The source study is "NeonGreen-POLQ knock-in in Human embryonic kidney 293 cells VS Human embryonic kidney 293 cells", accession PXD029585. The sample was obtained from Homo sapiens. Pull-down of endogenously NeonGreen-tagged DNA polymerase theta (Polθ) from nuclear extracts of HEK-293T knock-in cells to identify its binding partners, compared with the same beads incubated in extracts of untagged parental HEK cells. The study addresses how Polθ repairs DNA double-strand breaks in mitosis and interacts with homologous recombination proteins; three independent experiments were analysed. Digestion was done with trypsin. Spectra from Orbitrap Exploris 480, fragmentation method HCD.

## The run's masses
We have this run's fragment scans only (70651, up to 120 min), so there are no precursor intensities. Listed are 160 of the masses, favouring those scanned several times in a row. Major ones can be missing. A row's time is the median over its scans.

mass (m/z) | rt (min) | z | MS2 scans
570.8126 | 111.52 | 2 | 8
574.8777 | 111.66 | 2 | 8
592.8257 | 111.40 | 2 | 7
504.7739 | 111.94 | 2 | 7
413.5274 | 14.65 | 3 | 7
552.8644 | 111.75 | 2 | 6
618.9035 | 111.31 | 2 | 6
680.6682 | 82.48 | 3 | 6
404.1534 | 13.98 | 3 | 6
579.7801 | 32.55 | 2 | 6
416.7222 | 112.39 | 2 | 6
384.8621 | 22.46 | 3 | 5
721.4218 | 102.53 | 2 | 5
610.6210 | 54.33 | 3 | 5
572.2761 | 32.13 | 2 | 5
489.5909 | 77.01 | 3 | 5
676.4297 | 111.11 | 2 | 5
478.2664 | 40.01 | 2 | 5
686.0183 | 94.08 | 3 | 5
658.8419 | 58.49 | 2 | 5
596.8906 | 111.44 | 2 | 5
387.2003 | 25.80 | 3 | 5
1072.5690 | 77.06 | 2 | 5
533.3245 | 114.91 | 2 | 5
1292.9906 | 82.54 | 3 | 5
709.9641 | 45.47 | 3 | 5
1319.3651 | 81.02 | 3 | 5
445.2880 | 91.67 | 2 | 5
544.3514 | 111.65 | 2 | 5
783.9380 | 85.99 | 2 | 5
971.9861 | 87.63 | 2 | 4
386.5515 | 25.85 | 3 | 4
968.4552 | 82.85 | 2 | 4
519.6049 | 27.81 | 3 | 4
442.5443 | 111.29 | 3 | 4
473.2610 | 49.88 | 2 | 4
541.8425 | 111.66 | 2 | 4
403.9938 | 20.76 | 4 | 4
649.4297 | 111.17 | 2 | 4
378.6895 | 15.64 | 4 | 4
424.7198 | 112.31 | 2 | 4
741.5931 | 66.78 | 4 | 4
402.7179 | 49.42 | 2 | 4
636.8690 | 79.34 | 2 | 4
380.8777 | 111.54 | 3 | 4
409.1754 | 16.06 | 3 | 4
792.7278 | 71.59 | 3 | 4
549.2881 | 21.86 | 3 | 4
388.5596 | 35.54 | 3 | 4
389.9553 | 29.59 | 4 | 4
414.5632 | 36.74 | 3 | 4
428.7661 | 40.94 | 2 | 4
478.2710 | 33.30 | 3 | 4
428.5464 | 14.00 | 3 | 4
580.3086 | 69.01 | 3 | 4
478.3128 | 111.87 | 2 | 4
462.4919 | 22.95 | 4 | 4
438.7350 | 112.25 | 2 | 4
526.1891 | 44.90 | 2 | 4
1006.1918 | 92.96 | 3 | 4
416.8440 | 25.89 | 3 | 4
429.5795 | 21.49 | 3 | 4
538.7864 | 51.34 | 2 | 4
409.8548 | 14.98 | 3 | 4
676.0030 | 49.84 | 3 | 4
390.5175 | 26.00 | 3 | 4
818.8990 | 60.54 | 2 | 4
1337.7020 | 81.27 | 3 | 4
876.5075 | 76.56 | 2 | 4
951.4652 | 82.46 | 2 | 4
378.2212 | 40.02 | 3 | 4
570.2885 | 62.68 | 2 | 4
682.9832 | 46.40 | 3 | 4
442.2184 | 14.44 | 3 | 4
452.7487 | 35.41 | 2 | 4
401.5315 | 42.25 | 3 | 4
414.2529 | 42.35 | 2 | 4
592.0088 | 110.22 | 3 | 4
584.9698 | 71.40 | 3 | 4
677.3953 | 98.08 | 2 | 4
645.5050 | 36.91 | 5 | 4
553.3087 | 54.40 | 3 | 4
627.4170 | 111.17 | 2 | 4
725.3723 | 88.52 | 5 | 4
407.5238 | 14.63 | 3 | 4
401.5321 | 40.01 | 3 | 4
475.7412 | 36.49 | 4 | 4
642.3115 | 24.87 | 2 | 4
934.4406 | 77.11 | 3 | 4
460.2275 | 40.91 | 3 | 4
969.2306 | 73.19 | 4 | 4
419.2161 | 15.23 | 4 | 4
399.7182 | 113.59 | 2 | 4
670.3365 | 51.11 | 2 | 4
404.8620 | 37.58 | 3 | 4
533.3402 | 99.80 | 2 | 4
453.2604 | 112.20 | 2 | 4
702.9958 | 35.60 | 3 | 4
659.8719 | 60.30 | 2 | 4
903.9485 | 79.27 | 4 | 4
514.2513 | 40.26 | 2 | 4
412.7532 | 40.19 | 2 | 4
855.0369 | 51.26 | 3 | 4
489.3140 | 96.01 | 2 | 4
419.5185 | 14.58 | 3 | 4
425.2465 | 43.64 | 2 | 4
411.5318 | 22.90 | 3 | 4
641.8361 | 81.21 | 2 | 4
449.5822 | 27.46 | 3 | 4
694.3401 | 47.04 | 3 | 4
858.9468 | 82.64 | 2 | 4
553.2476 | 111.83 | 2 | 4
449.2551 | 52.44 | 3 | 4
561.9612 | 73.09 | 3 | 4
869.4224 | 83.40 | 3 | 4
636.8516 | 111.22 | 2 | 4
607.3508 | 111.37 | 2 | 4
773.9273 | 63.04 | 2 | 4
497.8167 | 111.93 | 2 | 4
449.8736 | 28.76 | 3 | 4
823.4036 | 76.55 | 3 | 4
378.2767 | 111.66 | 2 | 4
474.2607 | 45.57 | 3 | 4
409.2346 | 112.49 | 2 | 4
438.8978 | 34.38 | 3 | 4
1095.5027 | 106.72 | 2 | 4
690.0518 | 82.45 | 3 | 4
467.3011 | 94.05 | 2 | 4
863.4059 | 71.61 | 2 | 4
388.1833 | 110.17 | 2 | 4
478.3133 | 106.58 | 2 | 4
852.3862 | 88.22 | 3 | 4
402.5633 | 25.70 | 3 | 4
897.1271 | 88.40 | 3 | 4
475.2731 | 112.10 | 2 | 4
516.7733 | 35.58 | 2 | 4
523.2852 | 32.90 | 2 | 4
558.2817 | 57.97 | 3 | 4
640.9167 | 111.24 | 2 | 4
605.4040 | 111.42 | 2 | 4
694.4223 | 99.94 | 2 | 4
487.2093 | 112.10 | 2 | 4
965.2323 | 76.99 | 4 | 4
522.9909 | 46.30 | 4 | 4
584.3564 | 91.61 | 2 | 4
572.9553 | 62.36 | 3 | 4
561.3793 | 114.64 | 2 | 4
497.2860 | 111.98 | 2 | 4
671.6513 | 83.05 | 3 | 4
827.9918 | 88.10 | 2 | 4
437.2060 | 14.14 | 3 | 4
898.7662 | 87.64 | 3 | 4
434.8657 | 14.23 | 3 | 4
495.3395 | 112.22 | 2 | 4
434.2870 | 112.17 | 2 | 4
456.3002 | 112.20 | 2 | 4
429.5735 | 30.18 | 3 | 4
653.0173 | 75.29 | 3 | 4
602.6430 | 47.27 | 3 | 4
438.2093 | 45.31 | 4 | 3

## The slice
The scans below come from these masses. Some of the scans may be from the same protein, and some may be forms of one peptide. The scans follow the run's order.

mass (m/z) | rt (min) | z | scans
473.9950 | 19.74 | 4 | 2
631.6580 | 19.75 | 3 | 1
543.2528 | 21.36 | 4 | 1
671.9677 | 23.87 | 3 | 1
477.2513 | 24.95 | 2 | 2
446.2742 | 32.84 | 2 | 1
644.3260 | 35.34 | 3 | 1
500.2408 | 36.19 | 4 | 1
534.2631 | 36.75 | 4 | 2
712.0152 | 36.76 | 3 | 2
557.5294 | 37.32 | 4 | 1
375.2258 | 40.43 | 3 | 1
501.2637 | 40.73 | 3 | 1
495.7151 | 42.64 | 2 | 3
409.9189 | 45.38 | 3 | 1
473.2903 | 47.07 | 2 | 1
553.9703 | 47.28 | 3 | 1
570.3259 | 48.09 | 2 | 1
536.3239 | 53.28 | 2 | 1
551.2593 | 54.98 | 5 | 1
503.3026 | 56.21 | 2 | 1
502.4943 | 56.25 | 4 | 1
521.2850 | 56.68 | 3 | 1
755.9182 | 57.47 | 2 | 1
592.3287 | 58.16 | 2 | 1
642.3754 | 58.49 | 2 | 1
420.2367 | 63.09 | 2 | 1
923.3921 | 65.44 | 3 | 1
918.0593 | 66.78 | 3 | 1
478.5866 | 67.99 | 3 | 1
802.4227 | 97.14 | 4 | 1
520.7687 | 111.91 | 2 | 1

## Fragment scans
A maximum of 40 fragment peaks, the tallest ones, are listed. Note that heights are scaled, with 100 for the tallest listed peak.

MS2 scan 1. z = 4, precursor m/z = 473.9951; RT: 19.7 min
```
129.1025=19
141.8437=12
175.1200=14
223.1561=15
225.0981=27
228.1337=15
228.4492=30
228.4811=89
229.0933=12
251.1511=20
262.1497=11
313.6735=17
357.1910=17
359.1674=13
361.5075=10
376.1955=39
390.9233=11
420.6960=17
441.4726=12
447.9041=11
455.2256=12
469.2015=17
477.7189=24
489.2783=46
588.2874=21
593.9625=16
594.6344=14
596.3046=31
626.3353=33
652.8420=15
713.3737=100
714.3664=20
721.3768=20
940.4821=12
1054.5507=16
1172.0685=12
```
Fragment ions:
ion	m/z
y1	175.1200
y2	262.1497
y3	376.1955
y4	489.2783
y5	626.3353
y5^2+	313.6735
y6	713.3737
y6^2+	357.1910
y8	940.4821
y9	1054.5507
y10^2+	596.3046
y11^2+	652.8420
y12^2+	721.3768
y15^3+	593.9625
b2	228.1337
y3-NH3	359.1674
int HL-CO	223.1561
int SH	225.0981
int NN	229.0933
int HL	251.1511
Hits: {"INSHHLHNNISHINSR": "near certain"}

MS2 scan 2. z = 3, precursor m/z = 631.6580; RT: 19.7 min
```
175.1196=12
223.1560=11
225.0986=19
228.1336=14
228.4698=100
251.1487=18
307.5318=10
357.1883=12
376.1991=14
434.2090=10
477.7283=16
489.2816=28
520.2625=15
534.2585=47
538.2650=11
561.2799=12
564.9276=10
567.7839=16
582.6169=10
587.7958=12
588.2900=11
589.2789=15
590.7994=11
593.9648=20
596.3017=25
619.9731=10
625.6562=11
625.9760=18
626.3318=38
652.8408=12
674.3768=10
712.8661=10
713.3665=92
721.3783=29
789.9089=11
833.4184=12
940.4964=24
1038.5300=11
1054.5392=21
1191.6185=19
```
Same neutral mass as scan 1, at another charge and at about the same time. Recurring here: scan 1's y6, y6^2+, y8, y9, y10^2+, y11^2+, y12^2+ and y15^3+.
Fragment ions:
ion	m/z
y1	175.1196
y3	376.1991
y4	489.2816
y5	626.3318
y6	713.3665
y6^2+	357.1883
y8	940.4964
y9	1054.5392
y10	1191.6185
y10^2+	596.3017
y11^2+	652.8408
y12^2+	721.3783
y13^2+	789.9089
y14^2+	833.4184
y15^3+	593.9648
b2	228.1336
b5	589.2789
b9^2+	534.2585
b10^2+	590.7994
y10-NH3^2+	587.7958
y12-NH3^2+	712.8661
b4-H2O	434.2090
p-H2O^3+	625.6562
p-NH3^3+	625.9760
int HL-CO	223.1560
int SH	225.0986
int HL	251.1487
Hits: {"INSHHLHNNISHINSR": "near certain"}

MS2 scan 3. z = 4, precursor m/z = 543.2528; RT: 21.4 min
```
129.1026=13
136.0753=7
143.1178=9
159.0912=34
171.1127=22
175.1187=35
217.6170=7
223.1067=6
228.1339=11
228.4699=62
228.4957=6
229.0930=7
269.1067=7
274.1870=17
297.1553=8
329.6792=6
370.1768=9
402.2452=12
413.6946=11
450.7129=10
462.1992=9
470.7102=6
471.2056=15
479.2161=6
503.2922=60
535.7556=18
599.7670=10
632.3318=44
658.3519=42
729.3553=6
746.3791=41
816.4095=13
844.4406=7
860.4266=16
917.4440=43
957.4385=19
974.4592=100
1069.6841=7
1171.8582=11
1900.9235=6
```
Fragment ions:
ion	m/z
y1	175.1187
y5	658.3519
y5^2+	329.6792
y6	844.4406
b7^2+	370.1768
b8^2+	413.6946
b9^2+	471.2056
b11^2+	599.7670
b4-H2O^2+	217.6170
b9-H2O^2+	462.1992
immonium W	159.0912
Hits: {"RGHTASESDEQQWPEEKR": "very likely"}

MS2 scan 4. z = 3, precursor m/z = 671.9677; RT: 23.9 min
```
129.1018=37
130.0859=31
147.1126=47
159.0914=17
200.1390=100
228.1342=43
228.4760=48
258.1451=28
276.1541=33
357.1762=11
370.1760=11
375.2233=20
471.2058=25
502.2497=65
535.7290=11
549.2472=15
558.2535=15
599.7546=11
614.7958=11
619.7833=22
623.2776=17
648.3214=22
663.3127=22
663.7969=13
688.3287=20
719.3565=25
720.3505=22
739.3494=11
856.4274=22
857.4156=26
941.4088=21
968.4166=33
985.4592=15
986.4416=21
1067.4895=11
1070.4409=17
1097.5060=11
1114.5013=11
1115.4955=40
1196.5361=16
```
Compared with scan 3, this peptide measures about 156.10 Da lighter. Recurring here: that scan's b7^2+, b9^2+ and b11^2+. Moved by the same mass: that scan's y5 to 502.2497 (y4 here), y6 to 688.3287 (y5 here).
Fragment ions:
ion	m/z
y1	147.1126
y2	276.1541
y4	502.2497
y5	688.3287
b7	739.3494
b7^2+	370.1760
b9	941.4088
b9^2+	471.2058
b10	1070.4409
b10^2+	535.7290
b11^2+	599.7546
b12^2+	663.7969
y1-H2O	129.1018
y1-NH3	130.0859
y2-H2O	258.1451
immonium W	159.0914
Hits: {"RGHTASESDEQQWPEEK": "near certain"}

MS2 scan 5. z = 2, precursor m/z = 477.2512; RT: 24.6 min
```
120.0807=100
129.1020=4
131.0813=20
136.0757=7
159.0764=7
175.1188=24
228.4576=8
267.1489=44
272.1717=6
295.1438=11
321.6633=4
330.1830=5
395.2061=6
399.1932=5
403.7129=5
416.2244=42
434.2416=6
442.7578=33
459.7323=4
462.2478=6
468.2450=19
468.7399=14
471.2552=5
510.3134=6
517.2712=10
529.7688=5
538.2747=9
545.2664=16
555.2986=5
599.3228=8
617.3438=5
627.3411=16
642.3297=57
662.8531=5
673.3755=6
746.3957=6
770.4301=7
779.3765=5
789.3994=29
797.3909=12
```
Fragment ions:
ion	m/z
y1	175.1188
y4	416.2244
y6^2+	330.1830
y7^2+	403.7129
b2	295.1438
b4	538.2747
b7	779.3765
y4-NH3	399.1932
y5-NH3	555.2986
y6-NH3	642.3297
y6-NH3^2+	321.6633
y7-NH3	789.3994
y7-NH3^2+	395.2061
a2	267.1489
p-H2O^2+	468.2450
p-NH3^2+	468.7399
immonium F	120.0807
Hits: {"FFSRPSGR": "very likely"}

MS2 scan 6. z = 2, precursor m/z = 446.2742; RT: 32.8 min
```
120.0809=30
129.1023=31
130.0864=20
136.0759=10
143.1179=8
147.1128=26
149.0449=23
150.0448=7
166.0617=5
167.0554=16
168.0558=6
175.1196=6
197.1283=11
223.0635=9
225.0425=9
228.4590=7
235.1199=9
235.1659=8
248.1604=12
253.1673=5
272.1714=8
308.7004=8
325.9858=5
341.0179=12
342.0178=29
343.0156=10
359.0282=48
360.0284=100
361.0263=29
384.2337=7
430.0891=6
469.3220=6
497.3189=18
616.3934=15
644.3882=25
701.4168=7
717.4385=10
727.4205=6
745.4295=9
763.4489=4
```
Fragment ions:
ion	m/z
y1	147.1128
y2	248.1604
b3	384.2337
b4	497.3189
b5	644.3882
b6	745.4295
y1-H2O	129.1023
y1-NH3	130.0864
b2-NH3	253.1673
b6-H2O	727.4205
a4	469.3220
a5	616.3934
a6	717.4385
immonium F	120.0809
Hits: {"LRNLFTK": "near certain"}

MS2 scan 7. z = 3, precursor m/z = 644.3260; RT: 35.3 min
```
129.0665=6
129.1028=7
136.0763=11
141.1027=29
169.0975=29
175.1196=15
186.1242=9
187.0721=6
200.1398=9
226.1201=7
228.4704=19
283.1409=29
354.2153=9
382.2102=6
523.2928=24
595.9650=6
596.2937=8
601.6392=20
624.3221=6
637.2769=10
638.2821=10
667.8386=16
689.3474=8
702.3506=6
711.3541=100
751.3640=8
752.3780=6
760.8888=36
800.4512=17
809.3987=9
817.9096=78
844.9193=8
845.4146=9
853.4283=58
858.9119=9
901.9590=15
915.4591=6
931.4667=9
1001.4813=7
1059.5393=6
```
Fragment ions:
ion	m/z
y1	175.1196
y9^2+	523.2928
y11^2+	624.3221
y12^2+	667.8386
y13^2+	711.3541
y14^2+	760.8888
y15^2+	817.9096
y16^2+	853.4283
y17^2+	901.9590
y17^3+	601.6392
b2	129.0665
b3	226.1201
y8-NH3	915.4591
y13-H2O^2+	702.3506
y14-NH3^2+	752.3780
y15-NH3^2+	809.3987
y16-NH3^2+	844.9193
int AP-CO	141.1027
int AP	169.0975
int PAN	283.1409
int PANV	382.2102
y16-NH3^2+ isotope	845.4146
Hits: {"GAPANVSSSDLTGRQEVSR": "near certain"}

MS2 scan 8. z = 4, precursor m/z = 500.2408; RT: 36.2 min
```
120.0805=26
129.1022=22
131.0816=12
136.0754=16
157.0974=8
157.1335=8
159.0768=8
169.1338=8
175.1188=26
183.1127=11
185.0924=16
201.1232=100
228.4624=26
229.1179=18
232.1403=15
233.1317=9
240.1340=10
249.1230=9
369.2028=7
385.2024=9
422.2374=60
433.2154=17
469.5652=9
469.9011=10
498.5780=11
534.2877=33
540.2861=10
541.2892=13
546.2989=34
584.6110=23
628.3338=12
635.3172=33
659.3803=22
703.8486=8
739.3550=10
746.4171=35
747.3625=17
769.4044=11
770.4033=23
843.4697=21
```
Fragment ions:
ion	m/z
y1	175.1188
y3	369.2028
y9^2+	534.2877
y11^2+	635.3172
y12^2+	703.8486
y12^3+	469.5652
y13^2+	747.3625
y13^3+	498.5780
b2	229.1179
y4-NH3^2+	233.1317
a2	201.1232
immonium F	120.0805
y12^3+ isotope	469.9011
Hits: {"DLEFSHSDSRDQVIGHR": "very likely"}

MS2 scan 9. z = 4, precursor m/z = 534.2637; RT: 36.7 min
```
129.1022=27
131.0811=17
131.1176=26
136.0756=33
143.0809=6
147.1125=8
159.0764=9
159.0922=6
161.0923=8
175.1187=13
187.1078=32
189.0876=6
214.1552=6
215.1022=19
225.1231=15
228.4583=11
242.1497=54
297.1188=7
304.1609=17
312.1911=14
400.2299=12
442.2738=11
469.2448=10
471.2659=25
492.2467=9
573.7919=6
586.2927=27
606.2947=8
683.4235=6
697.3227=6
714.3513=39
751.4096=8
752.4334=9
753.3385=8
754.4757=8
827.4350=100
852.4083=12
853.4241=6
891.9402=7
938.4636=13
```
Fragment ions:
ion	m/z
y1	175.1187
y15^2+	891.9402
b2	189.0876
a2	161.0923
immonium Y	136.0756
Hits: {"STYGSTTNDKLKEEELYR": "toss-up"}

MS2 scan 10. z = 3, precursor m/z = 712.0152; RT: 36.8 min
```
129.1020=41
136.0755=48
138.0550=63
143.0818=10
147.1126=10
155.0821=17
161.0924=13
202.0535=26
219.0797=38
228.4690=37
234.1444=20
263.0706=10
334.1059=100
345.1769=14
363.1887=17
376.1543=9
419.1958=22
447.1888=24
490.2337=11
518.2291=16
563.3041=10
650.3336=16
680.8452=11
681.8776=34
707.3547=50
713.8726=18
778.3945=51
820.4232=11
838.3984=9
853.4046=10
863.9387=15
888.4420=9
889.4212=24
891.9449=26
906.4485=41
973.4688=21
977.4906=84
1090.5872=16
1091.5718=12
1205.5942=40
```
Fragment ions:
ion	m/z
y6	838.3984
y15^2+	891.9449
y16^2+	973.4688
a2	161.0924
immonium Y	136.0755
Hits: {"STYGSTTNDKLKEEELYR": "toss-up"}
Likely also present: AM(ox)DLAQAGSTVESK, charge 2, m/z 712.34; its peaks: y1 147.1126, b2 219.0797, y2 234.1444, b3 334.1059, y3 363.1887, b4 447.1888, b5 518.2291, y5 563.3041, y6 650.3336, y7 707.3547, y8 778.3945, y9 906.4485, y10 977.4906, y12 1205.5942

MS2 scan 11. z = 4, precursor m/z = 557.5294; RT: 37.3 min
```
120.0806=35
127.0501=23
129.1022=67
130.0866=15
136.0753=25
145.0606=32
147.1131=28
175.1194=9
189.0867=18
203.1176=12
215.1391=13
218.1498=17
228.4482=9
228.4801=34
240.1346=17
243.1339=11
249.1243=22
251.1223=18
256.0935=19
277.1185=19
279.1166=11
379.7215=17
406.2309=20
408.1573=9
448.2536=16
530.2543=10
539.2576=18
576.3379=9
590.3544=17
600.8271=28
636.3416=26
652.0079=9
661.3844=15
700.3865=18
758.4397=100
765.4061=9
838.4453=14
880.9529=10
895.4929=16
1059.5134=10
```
Fragment ions:
ion	m/z
y1	147.1131
y2	218.1498
y4	406.2309
y6	590.3544
y7	661.3844
y8	758.4397
y8^2+	379.7215
y9	895.4929
y9^2+	448.2536
y12^2+	600.8271
y13^2+	636.3416
y14^2+	700.3865
y16^2+	838.4453
y18^3+	652.0079
b2	145.0606
y1-H2O	129.1022
y1-NH3	130.0866
b2-H2O	127.0501
b3-H2O	256.0935
int ST	189.0867
int APA	240.1346
int EF-CO	249.1243
int FM-CO	251.1223
int EF	277.1185
int FM	279.1166
int EFM	408.1573
immonium F	120.0806
Hits: {"GSEFMFEKAPAHHPAAISTAK": "near certain"}

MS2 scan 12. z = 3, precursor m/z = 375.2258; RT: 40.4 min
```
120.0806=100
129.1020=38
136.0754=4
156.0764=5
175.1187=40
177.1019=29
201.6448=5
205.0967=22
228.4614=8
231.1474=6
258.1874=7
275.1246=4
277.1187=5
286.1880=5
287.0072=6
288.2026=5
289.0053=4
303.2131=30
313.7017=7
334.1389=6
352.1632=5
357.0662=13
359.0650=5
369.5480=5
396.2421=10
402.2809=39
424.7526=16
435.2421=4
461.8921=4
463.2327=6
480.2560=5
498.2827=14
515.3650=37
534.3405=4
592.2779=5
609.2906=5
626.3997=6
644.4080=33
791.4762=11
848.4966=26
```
Fragment ions:
ion	m/z
y1	175.1187
y2	303.2131
y3	402.2809
y3^2+	201.6448
y4	515.3650
y4^2+	258.1874
y5	644.4080
y6	791.4762
y6^2+	396.2421
y7	848.4966
y7^2+	424.7526
y8^2+	498.2827
b4	480.2560
y2-NH3	286.1880
y5-H2O	626.3997
y5-H2O^2+	313.7017
b4-NH3	463.2327
b5-NH3	592.2779
p-NH3^3+	369.5480
int FG-CO	177.1019
int FG	205.0967
int FE	277.1187
int GFE	334.1389
int FGF	352.1632
immonium F	120.0806
Hits: {"KFGFELVKR": "near certain"}

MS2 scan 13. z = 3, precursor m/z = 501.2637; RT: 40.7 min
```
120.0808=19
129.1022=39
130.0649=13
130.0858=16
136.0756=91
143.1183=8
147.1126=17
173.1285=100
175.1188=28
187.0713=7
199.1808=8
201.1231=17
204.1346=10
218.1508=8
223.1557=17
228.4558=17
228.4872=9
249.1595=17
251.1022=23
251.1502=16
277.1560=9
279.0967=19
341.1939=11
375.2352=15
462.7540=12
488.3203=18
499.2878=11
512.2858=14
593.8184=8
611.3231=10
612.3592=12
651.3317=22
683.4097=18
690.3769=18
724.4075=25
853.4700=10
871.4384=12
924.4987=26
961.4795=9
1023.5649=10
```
Fragment ions:
ion	m/z
y1	147.1126
y2	204.1346
y3	341.1939
y7	853.4700
y8	924.4987
y8^2+	462.7540
y9	1023.5649
y9^2+	512.2858
y10^2+	593.8184
y11^2+	651.3317
b2	201.1231
y1-H2O	129.1022
y1-NH3	130.0858
a2	173.1285
int DY-CO	251.1022
int DY	279.0967
immonium Y	136.0756
Hits: {"SLDYVAQLRDHGK": "near certain"}

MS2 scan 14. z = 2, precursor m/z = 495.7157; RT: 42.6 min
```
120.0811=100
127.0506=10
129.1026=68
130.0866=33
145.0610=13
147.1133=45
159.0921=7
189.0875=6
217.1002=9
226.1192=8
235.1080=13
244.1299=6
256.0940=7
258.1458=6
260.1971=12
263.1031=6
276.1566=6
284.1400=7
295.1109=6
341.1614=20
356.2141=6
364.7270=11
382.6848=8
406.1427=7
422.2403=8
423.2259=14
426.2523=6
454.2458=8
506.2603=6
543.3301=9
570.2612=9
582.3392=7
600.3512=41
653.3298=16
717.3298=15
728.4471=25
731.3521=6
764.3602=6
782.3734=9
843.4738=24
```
Fragment ions:
ion	m/z
y1	147.1133
y2	276.1566
y3	423.2259
y4	570.2612
y5	717.3298
b2	145.0610
y1-H2O	129.1026
y1-NH3	130.0866
y2-H2O	258.1458
y4-CH4SO	506.2603
y5-CH4SO	653.3298
y6-CH4SO	782.3734
b2-H2O	127.0506
b3-H2O	256.0940
int FM(ox)	295.1109
immonium F	120.0811
Hits: {"GSEFM(ox)FEK": "near certain"}
Likely also present: FDKGPWLK, charge 2, m/z 495.77; its peaks: y2 260.1971, b2 263.1031, y4 543.3301, y5 600.3512, y6 728.4471, b6 731.3521, y7 843.4738

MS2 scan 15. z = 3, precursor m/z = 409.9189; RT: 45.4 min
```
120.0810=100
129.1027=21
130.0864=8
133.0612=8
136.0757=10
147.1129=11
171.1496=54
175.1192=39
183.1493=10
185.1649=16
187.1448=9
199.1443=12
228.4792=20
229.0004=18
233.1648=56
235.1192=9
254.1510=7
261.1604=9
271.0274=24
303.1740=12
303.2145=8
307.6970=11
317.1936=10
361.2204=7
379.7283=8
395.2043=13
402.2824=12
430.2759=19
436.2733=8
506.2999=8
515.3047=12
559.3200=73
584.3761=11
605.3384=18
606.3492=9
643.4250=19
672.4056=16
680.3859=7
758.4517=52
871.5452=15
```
Fragment ions:
ion	m/z
y1	175.1192
y2	303.2145
y3	402.2824
y5	643.4250
y6	758.4517
y6^2+	379.7283
y7^2+	436.2733
y9^2+	515.3047
b2	199.1443
y9-H2O^2+	506.2999
a2	171.1496
Hits: {"VVGTIDQLVKR": "near certain"}
Likely also present: FIEIAAR, charge 2, m/z 410.24; its peaks: b2 261.1604, y3 317.1936, y4 430.2759, y5 559.3200, y6 672.4056

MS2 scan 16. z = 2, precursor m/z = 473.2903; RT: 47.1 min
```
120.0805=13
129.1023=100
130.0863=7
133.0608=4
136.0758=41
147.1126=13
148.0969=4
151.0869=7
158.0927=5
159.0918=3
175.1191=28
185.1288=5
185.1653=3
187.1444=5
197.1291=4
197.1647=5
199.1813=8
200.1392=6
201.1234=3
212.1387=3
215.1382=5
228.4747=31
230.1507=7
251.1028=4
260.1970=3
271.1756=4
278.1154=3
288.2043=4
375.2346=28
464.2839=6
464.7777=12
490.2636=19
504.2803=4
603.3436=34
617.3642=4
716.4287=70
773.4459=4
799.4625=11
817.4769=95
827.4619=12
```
Fragment ions:
ion	m/z
y1	175.1191
y2	288.2043
y3	375.2346
y4	490.2636
y5	603.3436
y6	716.4287
y7	817.4769
b2	230.1507
y1-NH3	158.0927
y2-NH3	271.1756
y7-H2O	799.4625
b2-H2O	212.1387
p-H2O^2+	464.2839
p-NH3^2+	464.7777
int TL-CO	187.1444
int TL-H2O	197.1291
int SL	201.1234
int TL	215.1382
Hits: {"KTLLDSLR": "near certain"}

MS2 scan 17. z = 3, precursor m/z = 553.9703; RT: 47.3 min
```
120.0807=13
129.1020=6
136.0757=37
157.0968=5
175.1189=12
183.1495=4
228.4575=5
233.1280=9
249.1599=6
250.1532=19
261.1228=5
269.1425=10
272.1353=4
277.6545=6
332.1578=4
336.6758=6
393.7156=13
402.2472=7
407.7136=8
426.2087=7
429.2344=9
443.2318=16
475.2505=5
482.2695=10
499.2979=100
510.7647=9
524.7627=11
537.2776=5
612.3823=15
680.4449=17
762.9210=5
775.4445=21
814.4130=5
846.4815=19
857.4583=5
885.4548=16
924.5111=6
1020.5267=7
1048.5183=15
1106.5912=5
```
Fragment ions:
ion	m/z
y1	175.1189
y3	402.2472
y4	499.2979
y4^2+	250.1532
y5	612.3823
y6	775.4445
y7	846.4815
y9	1106.5912
b5^2+	277.6545
b7	814.4130
b7^2+	407.7136
b8	885.4548
b8^2+	443.2318
b9	1048.5183
b9^2+	524.7627
y2-NH3	272.1353
y4-NH3	482.2695
b5-NH3	537.2776
b5-NH3^2+	269.1425
a8	857.4583
a9	1020.5267
int PY-CO	233.1280
int PY	261.1228
int PYA	332.1578
int GRPD	426.2087
immonium Y	136.0757
Hits: {"KGRPDPYAYIPLNR": "near certain"}

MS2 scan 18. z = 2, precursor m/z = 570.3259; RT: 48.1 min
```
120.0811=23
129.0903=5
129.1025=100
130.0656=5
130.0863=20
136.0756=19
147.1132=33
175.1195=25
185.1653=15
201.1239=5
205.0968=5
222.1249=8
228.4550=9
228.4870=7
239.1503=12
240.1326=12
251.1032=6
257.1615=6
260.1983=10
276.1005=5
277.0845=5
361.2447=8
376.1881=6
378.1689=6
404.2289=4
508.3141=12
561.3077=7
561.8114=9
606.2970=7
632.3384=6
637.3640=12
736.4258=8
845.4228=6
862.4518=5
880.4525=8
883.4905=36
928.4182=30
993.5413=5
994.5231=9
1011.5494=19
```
Fragment ions:
ion	m/z
y1	147.1132
y2	260.1983
y3	361.2447
y4	508.3141
y5	637.3640
y6	736.4258
y7	883.4905
y8	1011.5494
b2	257.1615
b3	404.2289
b5	632.3384
b7	880.4525
b8	993.5413
y1-H2O	129.1025
y1-NH3	130.0863
y8-NH3	994.5231
b2-H2O	239.1503
b2-NH3	240.1326
b7-H2O	862.4518
p-NH3^2+	561.8114
int FVE	376.1881
int EFT	378.1689
immonium F	120.0811
Hits: {"KQFVEFTIK": "near certain"}

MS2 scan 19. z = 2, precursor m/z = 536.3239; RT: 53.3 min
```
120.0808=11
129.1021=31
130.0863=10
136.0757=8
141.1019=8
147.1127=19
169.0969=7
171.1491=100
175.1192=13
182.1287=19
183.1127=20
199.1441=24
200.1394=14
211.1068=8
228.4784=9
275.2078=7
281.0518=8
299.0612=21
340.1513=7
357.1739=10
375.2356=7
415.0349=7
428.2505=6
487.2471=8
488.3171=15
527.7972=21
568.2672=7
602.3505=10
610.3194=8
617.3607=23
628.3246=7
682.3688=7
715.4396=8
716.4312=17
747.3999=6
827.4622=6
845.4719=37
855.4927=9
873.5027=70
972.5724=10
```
Relative to scan 15, the neutral mass is about 156.10 Da lighter. The peaks in common include scan 15's b2. Shifted by that mass: scan 15's y2 to 147.1127 (y1 here), y6 to 602.3505 (y5 here).
Fragment ions:
ion	m/z
y1	147.1127
y5	602.3505
y6	715.4396
y8	873.5027
y9	972.5724
b2	199.1441
y1-H2O	129.1021
y1-NH3	130.0863
y8-H2O	855.4927
y8-H2O^2+	428.2505
a2	171.1491
Hits: {"VVGTIDQLVK": "near certain"}
Likely also present: QVEVELLSR, charge 2, m/z 536.80; its peaks: y1 175.1192, b3 357.1739, y3 375.2356, y4 488.3171, y5 617.3607, y6 716.4312, y7 845.4719

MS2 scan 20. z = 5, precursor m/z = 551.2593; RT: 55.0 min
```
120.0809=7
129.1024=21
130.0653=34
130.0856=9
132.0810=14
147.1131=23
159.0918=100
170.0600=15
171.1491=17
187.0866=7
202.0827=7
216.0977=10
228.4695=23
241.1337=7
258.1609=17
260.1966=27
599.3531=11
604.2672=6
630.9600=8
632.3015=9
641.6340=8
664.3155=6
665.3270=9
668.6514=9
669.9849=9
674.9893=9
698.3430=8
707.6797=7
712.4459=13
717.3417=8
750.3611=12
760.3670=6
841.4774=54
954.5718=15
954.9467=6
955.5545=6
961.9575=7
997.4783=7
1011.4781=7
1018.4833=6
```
Fragment ions: no ion series assigned
Hits: unassigned

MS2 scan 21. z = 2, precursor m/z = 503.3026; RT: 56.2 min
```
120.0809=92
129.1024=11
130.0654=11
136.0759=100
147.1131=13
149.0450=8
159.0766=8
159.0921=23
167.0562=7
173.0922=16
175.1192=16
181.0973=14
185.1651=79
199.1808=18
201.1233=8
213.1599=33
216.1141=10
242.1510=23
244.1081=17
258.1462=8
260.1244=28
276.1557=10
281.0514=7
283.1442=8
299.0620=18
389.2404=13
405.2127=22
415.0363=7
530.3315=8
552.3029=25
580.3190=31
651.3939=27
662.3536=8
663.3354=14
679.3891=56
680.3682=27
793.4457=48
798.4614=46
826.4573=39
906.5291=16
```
Fragment ions:
ion	m/z
y1	147.1131
y2	276.1557
y3	389.2404
y4	552.3029
y5	680.3682
y6	793.4457
y7	906.5291
b2	213.1599
y1-H2O	129.1024
y2-H2O	258.1462
y5-H2O	662.3536
y5-NH3	663.3354
a2	185.1651
int IQ	242.1510
int IQY	405.2127
immonium Y	136.0759
Hits: {"VLIQYLEK": "near certain"}

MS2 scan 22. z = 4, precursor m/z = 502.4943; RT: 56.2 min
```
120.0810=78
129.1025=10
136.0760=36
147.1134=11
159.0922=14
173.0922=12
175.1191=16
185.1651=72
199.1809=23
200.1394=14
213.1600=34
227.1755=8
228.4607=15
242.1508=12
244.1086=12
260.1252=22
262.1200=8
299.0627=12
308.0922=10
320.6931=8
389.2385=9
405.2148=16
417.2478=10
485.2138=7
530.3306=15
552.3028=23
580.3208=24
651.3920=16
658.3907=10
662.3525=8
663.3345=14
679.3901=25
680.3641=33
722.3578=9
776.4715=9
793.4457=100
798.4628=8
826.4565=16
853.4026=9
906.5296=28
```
Fragment ions:
ion	m/z
y1	147.1134
y6	722.3578
y7	853.4026
y1-H2O	129.1025
immonium F	120.0810
immonium Y	136.0760
Hits: {"YAQNVAFFNVMTEAHHK": "toss-up"}
Likely also present: VLIQYLEK, charge 2, m/z 503.30; its peaks: b2 213.1600, y3 389.2385, y4 552.3028, y5 680.3641, y6 793.4457, y7 906.5296

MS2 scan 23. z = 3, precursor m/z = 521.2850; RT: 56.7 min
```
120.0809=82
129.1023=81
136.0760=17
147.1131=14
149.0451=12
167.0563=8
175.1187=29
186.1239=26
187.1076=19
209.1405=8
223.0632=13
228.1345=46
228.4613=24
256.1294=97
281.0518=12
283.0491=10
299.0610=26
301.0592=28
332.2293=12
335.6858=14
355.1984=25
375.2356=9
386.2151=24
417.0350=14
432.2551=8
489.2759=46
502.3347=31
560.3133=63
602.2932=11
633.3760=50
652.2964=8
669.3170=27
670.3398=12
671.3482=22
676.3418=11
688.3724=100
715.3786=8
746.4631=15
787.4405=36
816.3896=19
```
Fragment ions:
ion	m/z
y1	147.1131
y3	332.2293
y5	502.3347
y6	633.3760
y7	746.4631
b6	669.3170
b7	816.3896
y1-H2O	129.1023
b6-NH3	652.2964
a2	187.1076
int GLG	228.1345
immonium F	120.0809
Hits: {"DVKPDNFLMGLGKK": "very likely"}

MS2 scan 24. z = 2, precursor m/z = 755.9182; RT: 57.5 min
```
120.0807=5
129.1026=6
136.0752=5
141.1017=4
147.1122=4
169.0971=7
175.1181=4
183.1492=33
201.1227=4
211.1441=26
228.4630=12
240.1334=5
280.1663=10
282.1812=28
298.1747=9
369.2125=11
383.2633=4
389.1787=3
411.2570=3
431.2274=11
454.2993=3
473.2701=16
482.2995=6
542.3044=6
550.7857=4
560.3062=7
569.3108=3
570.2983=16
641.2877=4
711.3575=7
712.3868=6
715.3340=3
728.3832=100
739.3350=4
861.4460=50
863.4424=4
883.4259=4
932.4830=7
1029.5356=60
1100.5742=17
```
Fragment ions:
ion	m/z
y1	147.1122
y5	473.2701
y6	560.3062
y9	861.4460
y9^2+	431.2274
y10	932.4830
y11	1029.5356
y12	1100.5742
y12^2+	550.7857
b2	201.1227
b3	298.1747
b4	411.2570
b5	482.2995
y1-H2O	129.1026
b3-H2O	280.1663
a4	383.2633
a5	454.2993
int AP-CO	141.1017
int AP	169.0971
int PI-CO	183.1492
int PI	211.1441
int APA	240.1334
int PIA	282.1812
int SPIA	369.2125
int PGFS	389.1787
immonium F	120.0807
Hits: {"LSPIAPAPGFSPSAAK": "near certain"}

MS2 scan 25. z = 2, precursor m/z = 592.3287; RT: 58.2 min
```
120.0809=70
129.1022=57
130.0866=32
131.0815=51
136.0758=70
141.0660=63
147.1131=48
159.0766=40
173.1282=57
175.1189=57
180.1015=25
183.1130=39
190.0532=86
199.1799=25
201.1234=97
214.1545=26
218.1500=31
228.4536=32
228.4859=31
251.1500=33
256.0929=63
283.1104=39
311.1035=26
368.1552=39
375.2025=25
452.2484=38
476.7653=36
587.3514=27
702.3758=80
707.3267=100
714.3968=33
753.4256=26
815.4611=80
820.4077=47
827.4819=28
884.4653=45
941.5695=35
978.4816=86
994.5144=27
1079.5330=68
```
Fragment ions:
ion	m/z
y1	147.1131
y2	218.1500
y7	753.4256
y8	884.4653
b2	201.1234
y1-H2O	129.1022
y1-NH3	130.0866
b2-H2O	183.1130
a2	173.1282
Hits: {"VTVMDVAHLAK": "near certain"}

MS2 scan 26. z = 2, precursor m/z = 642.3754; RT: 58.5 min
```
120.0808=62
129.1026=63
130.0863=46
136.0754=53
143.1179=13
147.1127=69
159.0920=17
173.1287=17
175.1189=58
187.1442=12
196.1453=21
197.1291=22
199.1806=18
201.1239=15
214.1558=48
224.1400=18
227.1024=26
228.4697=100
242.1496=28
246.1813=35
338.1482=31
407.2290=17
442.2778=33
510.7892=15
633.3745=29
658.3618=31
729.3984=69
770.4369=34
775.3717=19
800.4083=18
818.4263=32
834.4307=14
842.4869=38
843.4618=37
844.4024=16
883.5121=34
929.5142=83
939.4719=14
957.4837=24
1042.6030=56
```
Fragment ions:
ion	m/z
y1	175.1189
y6	658.3618
y7	729.3984
y8	842.4869
y9	929.5142
y10	1042.6030
b2	242.1496
b2-H2O	224.1400
a2	214.1558
p-H2O^2+	633.3745
Hits: {"QLLSLAANGIQR": "near certain"}

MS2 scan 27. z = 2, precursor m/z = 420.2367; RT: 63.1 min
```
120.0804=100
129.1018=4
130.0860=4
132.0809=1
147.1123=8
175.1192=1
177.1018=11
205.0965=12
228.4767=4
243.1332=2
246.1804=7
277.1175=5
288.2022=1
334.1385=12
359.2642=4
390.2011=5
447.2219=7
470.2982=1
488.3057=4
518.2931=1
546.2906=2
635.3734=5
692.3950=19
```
Fragment ions:
ion	m/z
y1	147.1123
y2	246.1804
y3	359.2642
y4	488.3057
y5	635.3734
y6	692.3950
b2	205.0965
y1-H2O	129.1018
y1-NH3	130.0860
y4-H2O	470.2982
a2	177.1018
int EL	243.1332
int FE	277.1175
int GFE	334.1385
int FEL	390.2011
int GFEL	447.2219
immonium F	120.0804
Hits: {"FGFELVK": "near certain"}

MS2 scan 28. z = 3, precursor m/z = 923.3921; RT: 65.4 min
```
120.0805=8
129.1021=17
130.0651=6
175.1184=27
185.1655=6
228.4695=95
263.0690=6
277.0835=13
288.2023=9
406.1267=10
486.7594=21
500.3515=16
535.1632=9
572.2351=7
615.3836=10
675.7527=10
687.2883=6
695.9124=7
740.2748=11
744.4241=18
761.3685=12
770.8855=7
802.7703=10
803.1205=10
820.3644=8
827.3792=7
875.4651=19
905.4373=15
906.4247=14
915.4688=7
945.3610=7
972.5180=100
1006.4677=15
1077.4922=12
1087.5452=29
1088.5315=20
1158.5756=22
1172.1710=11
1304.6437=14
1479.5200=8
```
Fragment ions:
ion	m/z
y1	175.1184
y2	288.2023
y4	500.3515
y5	615.3836
y6	744.4241
y7	875.4651
y8	972.5180
y8^2+	486.7594
y9	1087.5452
y10	1158.5756
b2	277.0835
b3	406.1267
b4	535.1632
b12^2+	675.7527
b13	1479.5200
b13^2+	740.2748
int PMEDV	572.2351
Hits: {"M(ox)EEEEGAKGEDEEMADPMEDVIIR": "near certain"}

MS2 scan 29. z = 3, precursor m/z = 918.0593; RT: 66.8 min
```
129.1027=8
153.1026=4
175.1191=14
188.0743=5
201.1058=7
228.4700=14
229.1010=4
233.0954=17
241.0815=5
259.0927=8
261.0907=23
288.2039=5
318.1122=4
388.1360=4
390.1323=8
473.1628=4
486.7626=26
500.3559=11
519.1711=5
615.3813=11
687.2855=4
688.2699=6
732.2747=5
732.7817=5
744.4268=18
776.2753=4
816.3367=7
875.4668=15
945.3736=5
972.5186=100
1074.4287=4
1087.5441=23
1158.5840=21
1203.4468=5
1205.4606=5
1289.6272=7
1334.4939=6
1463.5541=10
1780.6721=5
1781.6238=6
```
Against scan 28, the neutral mass is about 16.00 Da lighter. Shared peaks include scan 28's y4, y5, y6, y7, y8, y8^2+, y9 and y10. Moved by the same mass, divided by the ion's charge: scan 28's b2 to 261.0907, b3 to 390.1323, b4 to 519.1711, b13^2+ to 732.2747.
Fragment ions:
ion	m/z
y1	175.1191
y2	288.2039
y4	500.3559
y5	615.3813
y6	744.4268
y7	875.4668
y8	972.5186
y8^2+	486.7626
y9	1087.5441
y10	1158.5840
y11	1289.6272
b2	261.0907
b3	390.1323
b4	519.1711
b7	776.2753
b11	1205.4606
b12	1334.4939
b13	1463.5541
b13^2+	732.2747
b16	1780.6721
a2	233.0954
int PM-CO	201.1058
int PM	229.1010
int EE-H2O	241.0815
int EE	259.0927
int MAD	318.1122
int EEE	388.1360
b13^2+ isotope	732.7817
Hits: {"MEEEEGAKGEDEEMADPMEDVIIR": "near certain"}

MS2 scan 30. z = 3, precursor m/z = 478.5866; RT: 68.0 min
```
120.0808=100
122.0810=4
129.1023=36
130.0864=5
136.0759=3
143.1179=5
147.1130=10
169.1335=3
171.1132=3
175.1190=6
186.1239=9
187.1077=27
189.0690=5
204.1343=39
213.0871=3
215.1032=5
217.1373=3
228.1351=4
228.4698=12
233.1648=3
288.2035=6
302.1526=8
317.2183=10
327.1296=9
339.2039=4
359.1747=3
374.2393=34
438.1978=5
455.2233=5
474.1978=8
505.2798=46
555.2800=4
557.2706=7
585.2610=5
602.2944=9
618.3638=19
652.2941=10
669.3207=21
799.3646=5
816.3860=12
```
Compared with scan 23, this peptide measures about 128.10 Da lighter. The peaks in common include scan 23's b6, b7 and y1. Moved by the same mass: that scan's y3 to 204.1343 (y2 here), y5 to 374.2393 (y4 here), y6 to 505.2798 (y5 here), y7 to 618.3638 (y6 here).
Fragment ions:
ion	m/z
y1	147.1130
y2	204.1343
y3	317.2183
y4	374.2393
y5	505.2798
y6	618.3638
b2	215.1032
b5	555.2800
b6	669.3207
b7	816.3860
y1-H2O	129.1023
y1-NH3	130.0864
y2-H2O	186.1239
b6-NH3	652.2941
b7-NH3	799.3646
a2	187.1077
int GL-CO	143.1179
int GL	171.1132
int MG	189.0690
int PD	213.0871
int GLG	228.1351
int LMG	302.1526
int PDN	327.1296
int MGLG	359.1747
int KPDN	455.2233
int PDNF	474.1978
immonium F	120.0808
Hits: {"DVKPDNFLMGLGK": "near certain"}

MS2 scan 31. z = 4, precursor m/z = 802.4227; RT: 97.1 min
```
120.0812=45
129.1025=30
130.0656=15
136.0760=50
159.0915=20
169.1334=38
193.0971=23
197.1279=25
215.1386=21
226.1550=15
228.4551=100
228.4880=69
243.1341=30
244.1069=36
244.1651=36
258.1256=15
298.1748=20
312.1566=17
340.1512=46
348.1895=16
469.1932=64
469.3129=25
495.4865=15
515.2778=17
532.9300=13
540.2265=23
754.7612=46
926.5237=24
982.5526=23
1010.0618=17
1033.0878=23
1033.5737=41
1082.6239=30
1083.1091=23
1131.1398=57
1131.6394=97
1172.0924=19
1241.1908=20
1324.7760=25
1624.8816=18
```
Fragment ions:
ion	m/z
y2	244.1651
y4	469.3129
y17^2+	982.5526
y18^2+	1033.0878
y19^2+	1082.6239
y20^2+	1131.1398
y22^2+	1241.1908
b3	340.1512
b4	469.1932
b5	540.2265
y1-H2O	129.1025
y2-H2O	226.1550
a3	312.1566
int PVT	298.1748
int LSF	348.1895
immonium F	120.0812
immonium Y	136.0760
immonium W	159.0915
y20^2+ isotope	1131.6394
Hits: {"(pyro)-QDLEAWGYPVTLQVYHGLLSFTVHPKPK": "very likely"}

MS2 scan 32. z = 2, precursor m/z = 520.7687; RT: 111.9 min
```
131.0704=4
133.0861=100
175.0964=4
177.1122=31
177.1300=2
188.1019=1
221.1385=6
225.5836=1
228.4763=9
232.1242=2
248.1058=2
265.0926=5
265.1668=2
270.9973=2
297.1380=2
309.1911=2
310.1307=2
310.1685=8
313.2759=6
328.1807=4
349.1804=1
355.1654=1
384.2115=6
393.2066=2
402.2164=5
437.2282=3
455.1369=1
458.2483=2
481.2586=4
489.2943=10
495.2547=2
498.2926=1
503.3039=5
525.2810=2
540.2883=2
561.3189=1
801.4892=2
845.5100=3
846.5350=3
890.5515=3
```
Fragment ions: no ion series assigned
Hits: unidentified

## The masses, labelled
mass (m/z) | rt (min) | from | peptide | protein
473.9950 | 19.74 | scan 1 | INSHHLHNNISHINSR | INTS6L
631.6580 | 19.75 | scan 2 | INSHHLHNNISHINSR | INTS6L
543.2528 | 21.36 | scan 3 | RGHTASESDEQQWPEEKR | PDS5B
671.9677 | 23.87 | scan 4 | RGHTASESDEQQWPEEK | PDS5B
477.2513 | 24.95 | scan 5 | FFSRPSGR | RRP12
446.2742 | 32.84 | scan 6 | LRNLFTK | RRP12
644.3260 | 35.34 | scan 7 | GAPANVSSSDLTGRQEVSR | CSNK1E
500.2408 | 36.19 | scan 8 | DLEFSHSDSRDQVIGHR | SUGP2
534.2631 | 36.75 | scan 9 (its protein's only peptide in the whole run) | STYGSTTNDKLKEEELYR (uncertain) | FAM161A, if the peptide is right (rests on one peptide)
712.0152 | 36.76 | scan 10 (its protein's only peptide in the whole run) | STYGSTTNDKLKEEELYR (uncertain) | FAM161A, if the peptide is right (rests on one peptide)
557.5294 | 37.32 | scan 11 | GSEFMFEKAPAHHPAAISTAK | RRP12
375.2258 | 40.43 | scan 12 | KFGFELVKR | RRP12
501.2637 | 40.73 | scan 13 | SLDYVAQLRDHGK | SETX
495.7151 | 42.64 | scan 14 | GSEFM(ox)FEK | RRP12
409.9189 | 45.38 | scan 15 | VVGTIDQLVKR | SUGP2
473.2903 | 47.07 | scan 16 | KTLLDSLR | RRP12
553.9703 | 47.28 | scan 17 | KGRPDPYAYIPLNR | RRP12
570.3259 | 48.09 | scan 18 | KQFVEFTIK | INTS6L
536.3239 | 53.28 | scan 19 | VVGTIDQLVK | SUGP2
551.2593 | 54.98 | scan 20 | unassigned | -
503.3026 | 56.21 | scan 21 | VLIQYLEK | INTS6L
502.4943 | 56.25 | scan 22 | YAQNVAFFNVMTEAHHK (uncertain) | ZNF32, if the peptide is right
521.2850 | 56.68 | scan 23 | DVKPDNFLMGLGKK | CSNK1E (or a close relative)
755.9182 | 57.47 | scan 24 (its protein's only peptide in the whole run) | LSPIAPAPGFSPSAAK | KLF10 (rests on one peptide)
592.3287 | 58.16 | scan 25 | VTVMDVAHLAK | RRP12
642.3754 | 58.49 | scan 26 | QLLSLAANGIQR | NUP58
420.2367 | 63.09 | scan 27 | FGFELVK | RRP12
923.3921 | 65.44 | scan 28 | M(ox)EEEEGAKGEDEEMADPMEDVIIR | RRP12
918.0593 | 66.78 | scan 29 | MEEEEGAKGEDEEMADPMEDVIIR | RRP12
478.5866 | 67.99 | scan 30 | DVKPDNFLMGLGK | CSNK1E (or a close relative)
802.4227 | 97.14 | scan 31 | (pyro)-QDLEAWGYPVTLQVYHGLLSFTVHPKPK | RRP12
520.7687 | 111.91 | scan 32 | unassigned | -

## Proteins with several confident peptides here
- Scans 1, 2, 18 and 21: 3 peptides of Integrator complex subunit 6-like (INTS6L, Q5JSJ4). These scans cover residues 814-822, 831-838 and 843-858 of its 861 residues.
- Scans 3 and 4: 2 peptides of Sister chromatid cohesion protein PDS5 homolog B (PDS5B, Q9NTI5). These scans cover residues 1252-1269 of its 1447 residues.
- Scans 5, 6, 11, 12, 14, 16, 17, 25, 27, 28, 29 and 31: 11 peptides of RRP12-like protein (RRP12, Q5JTH9). These scans cover residues 41-48, 224-251, 266-286, 819-826, 970-980, 1004-1010, 1014-1022, 1165-1188 and 1245-1258 of its 1297 residues.
- Scans 7, 23 and 30: 3 peptides of Casein kinase I isoform epsilon (CSNK1E, P49674). These scans cover residues 128-141 and 383-401 of its 416 residues. 2 of the peptides could also come from a close relative.
- Scans 8, 15 and 19: 3 peptides of SURP and G-patch domain-containing protein 2 (SUGP2, Q8IX01). These scans cover residues 110-126 and 586-596 of its 1082 residues.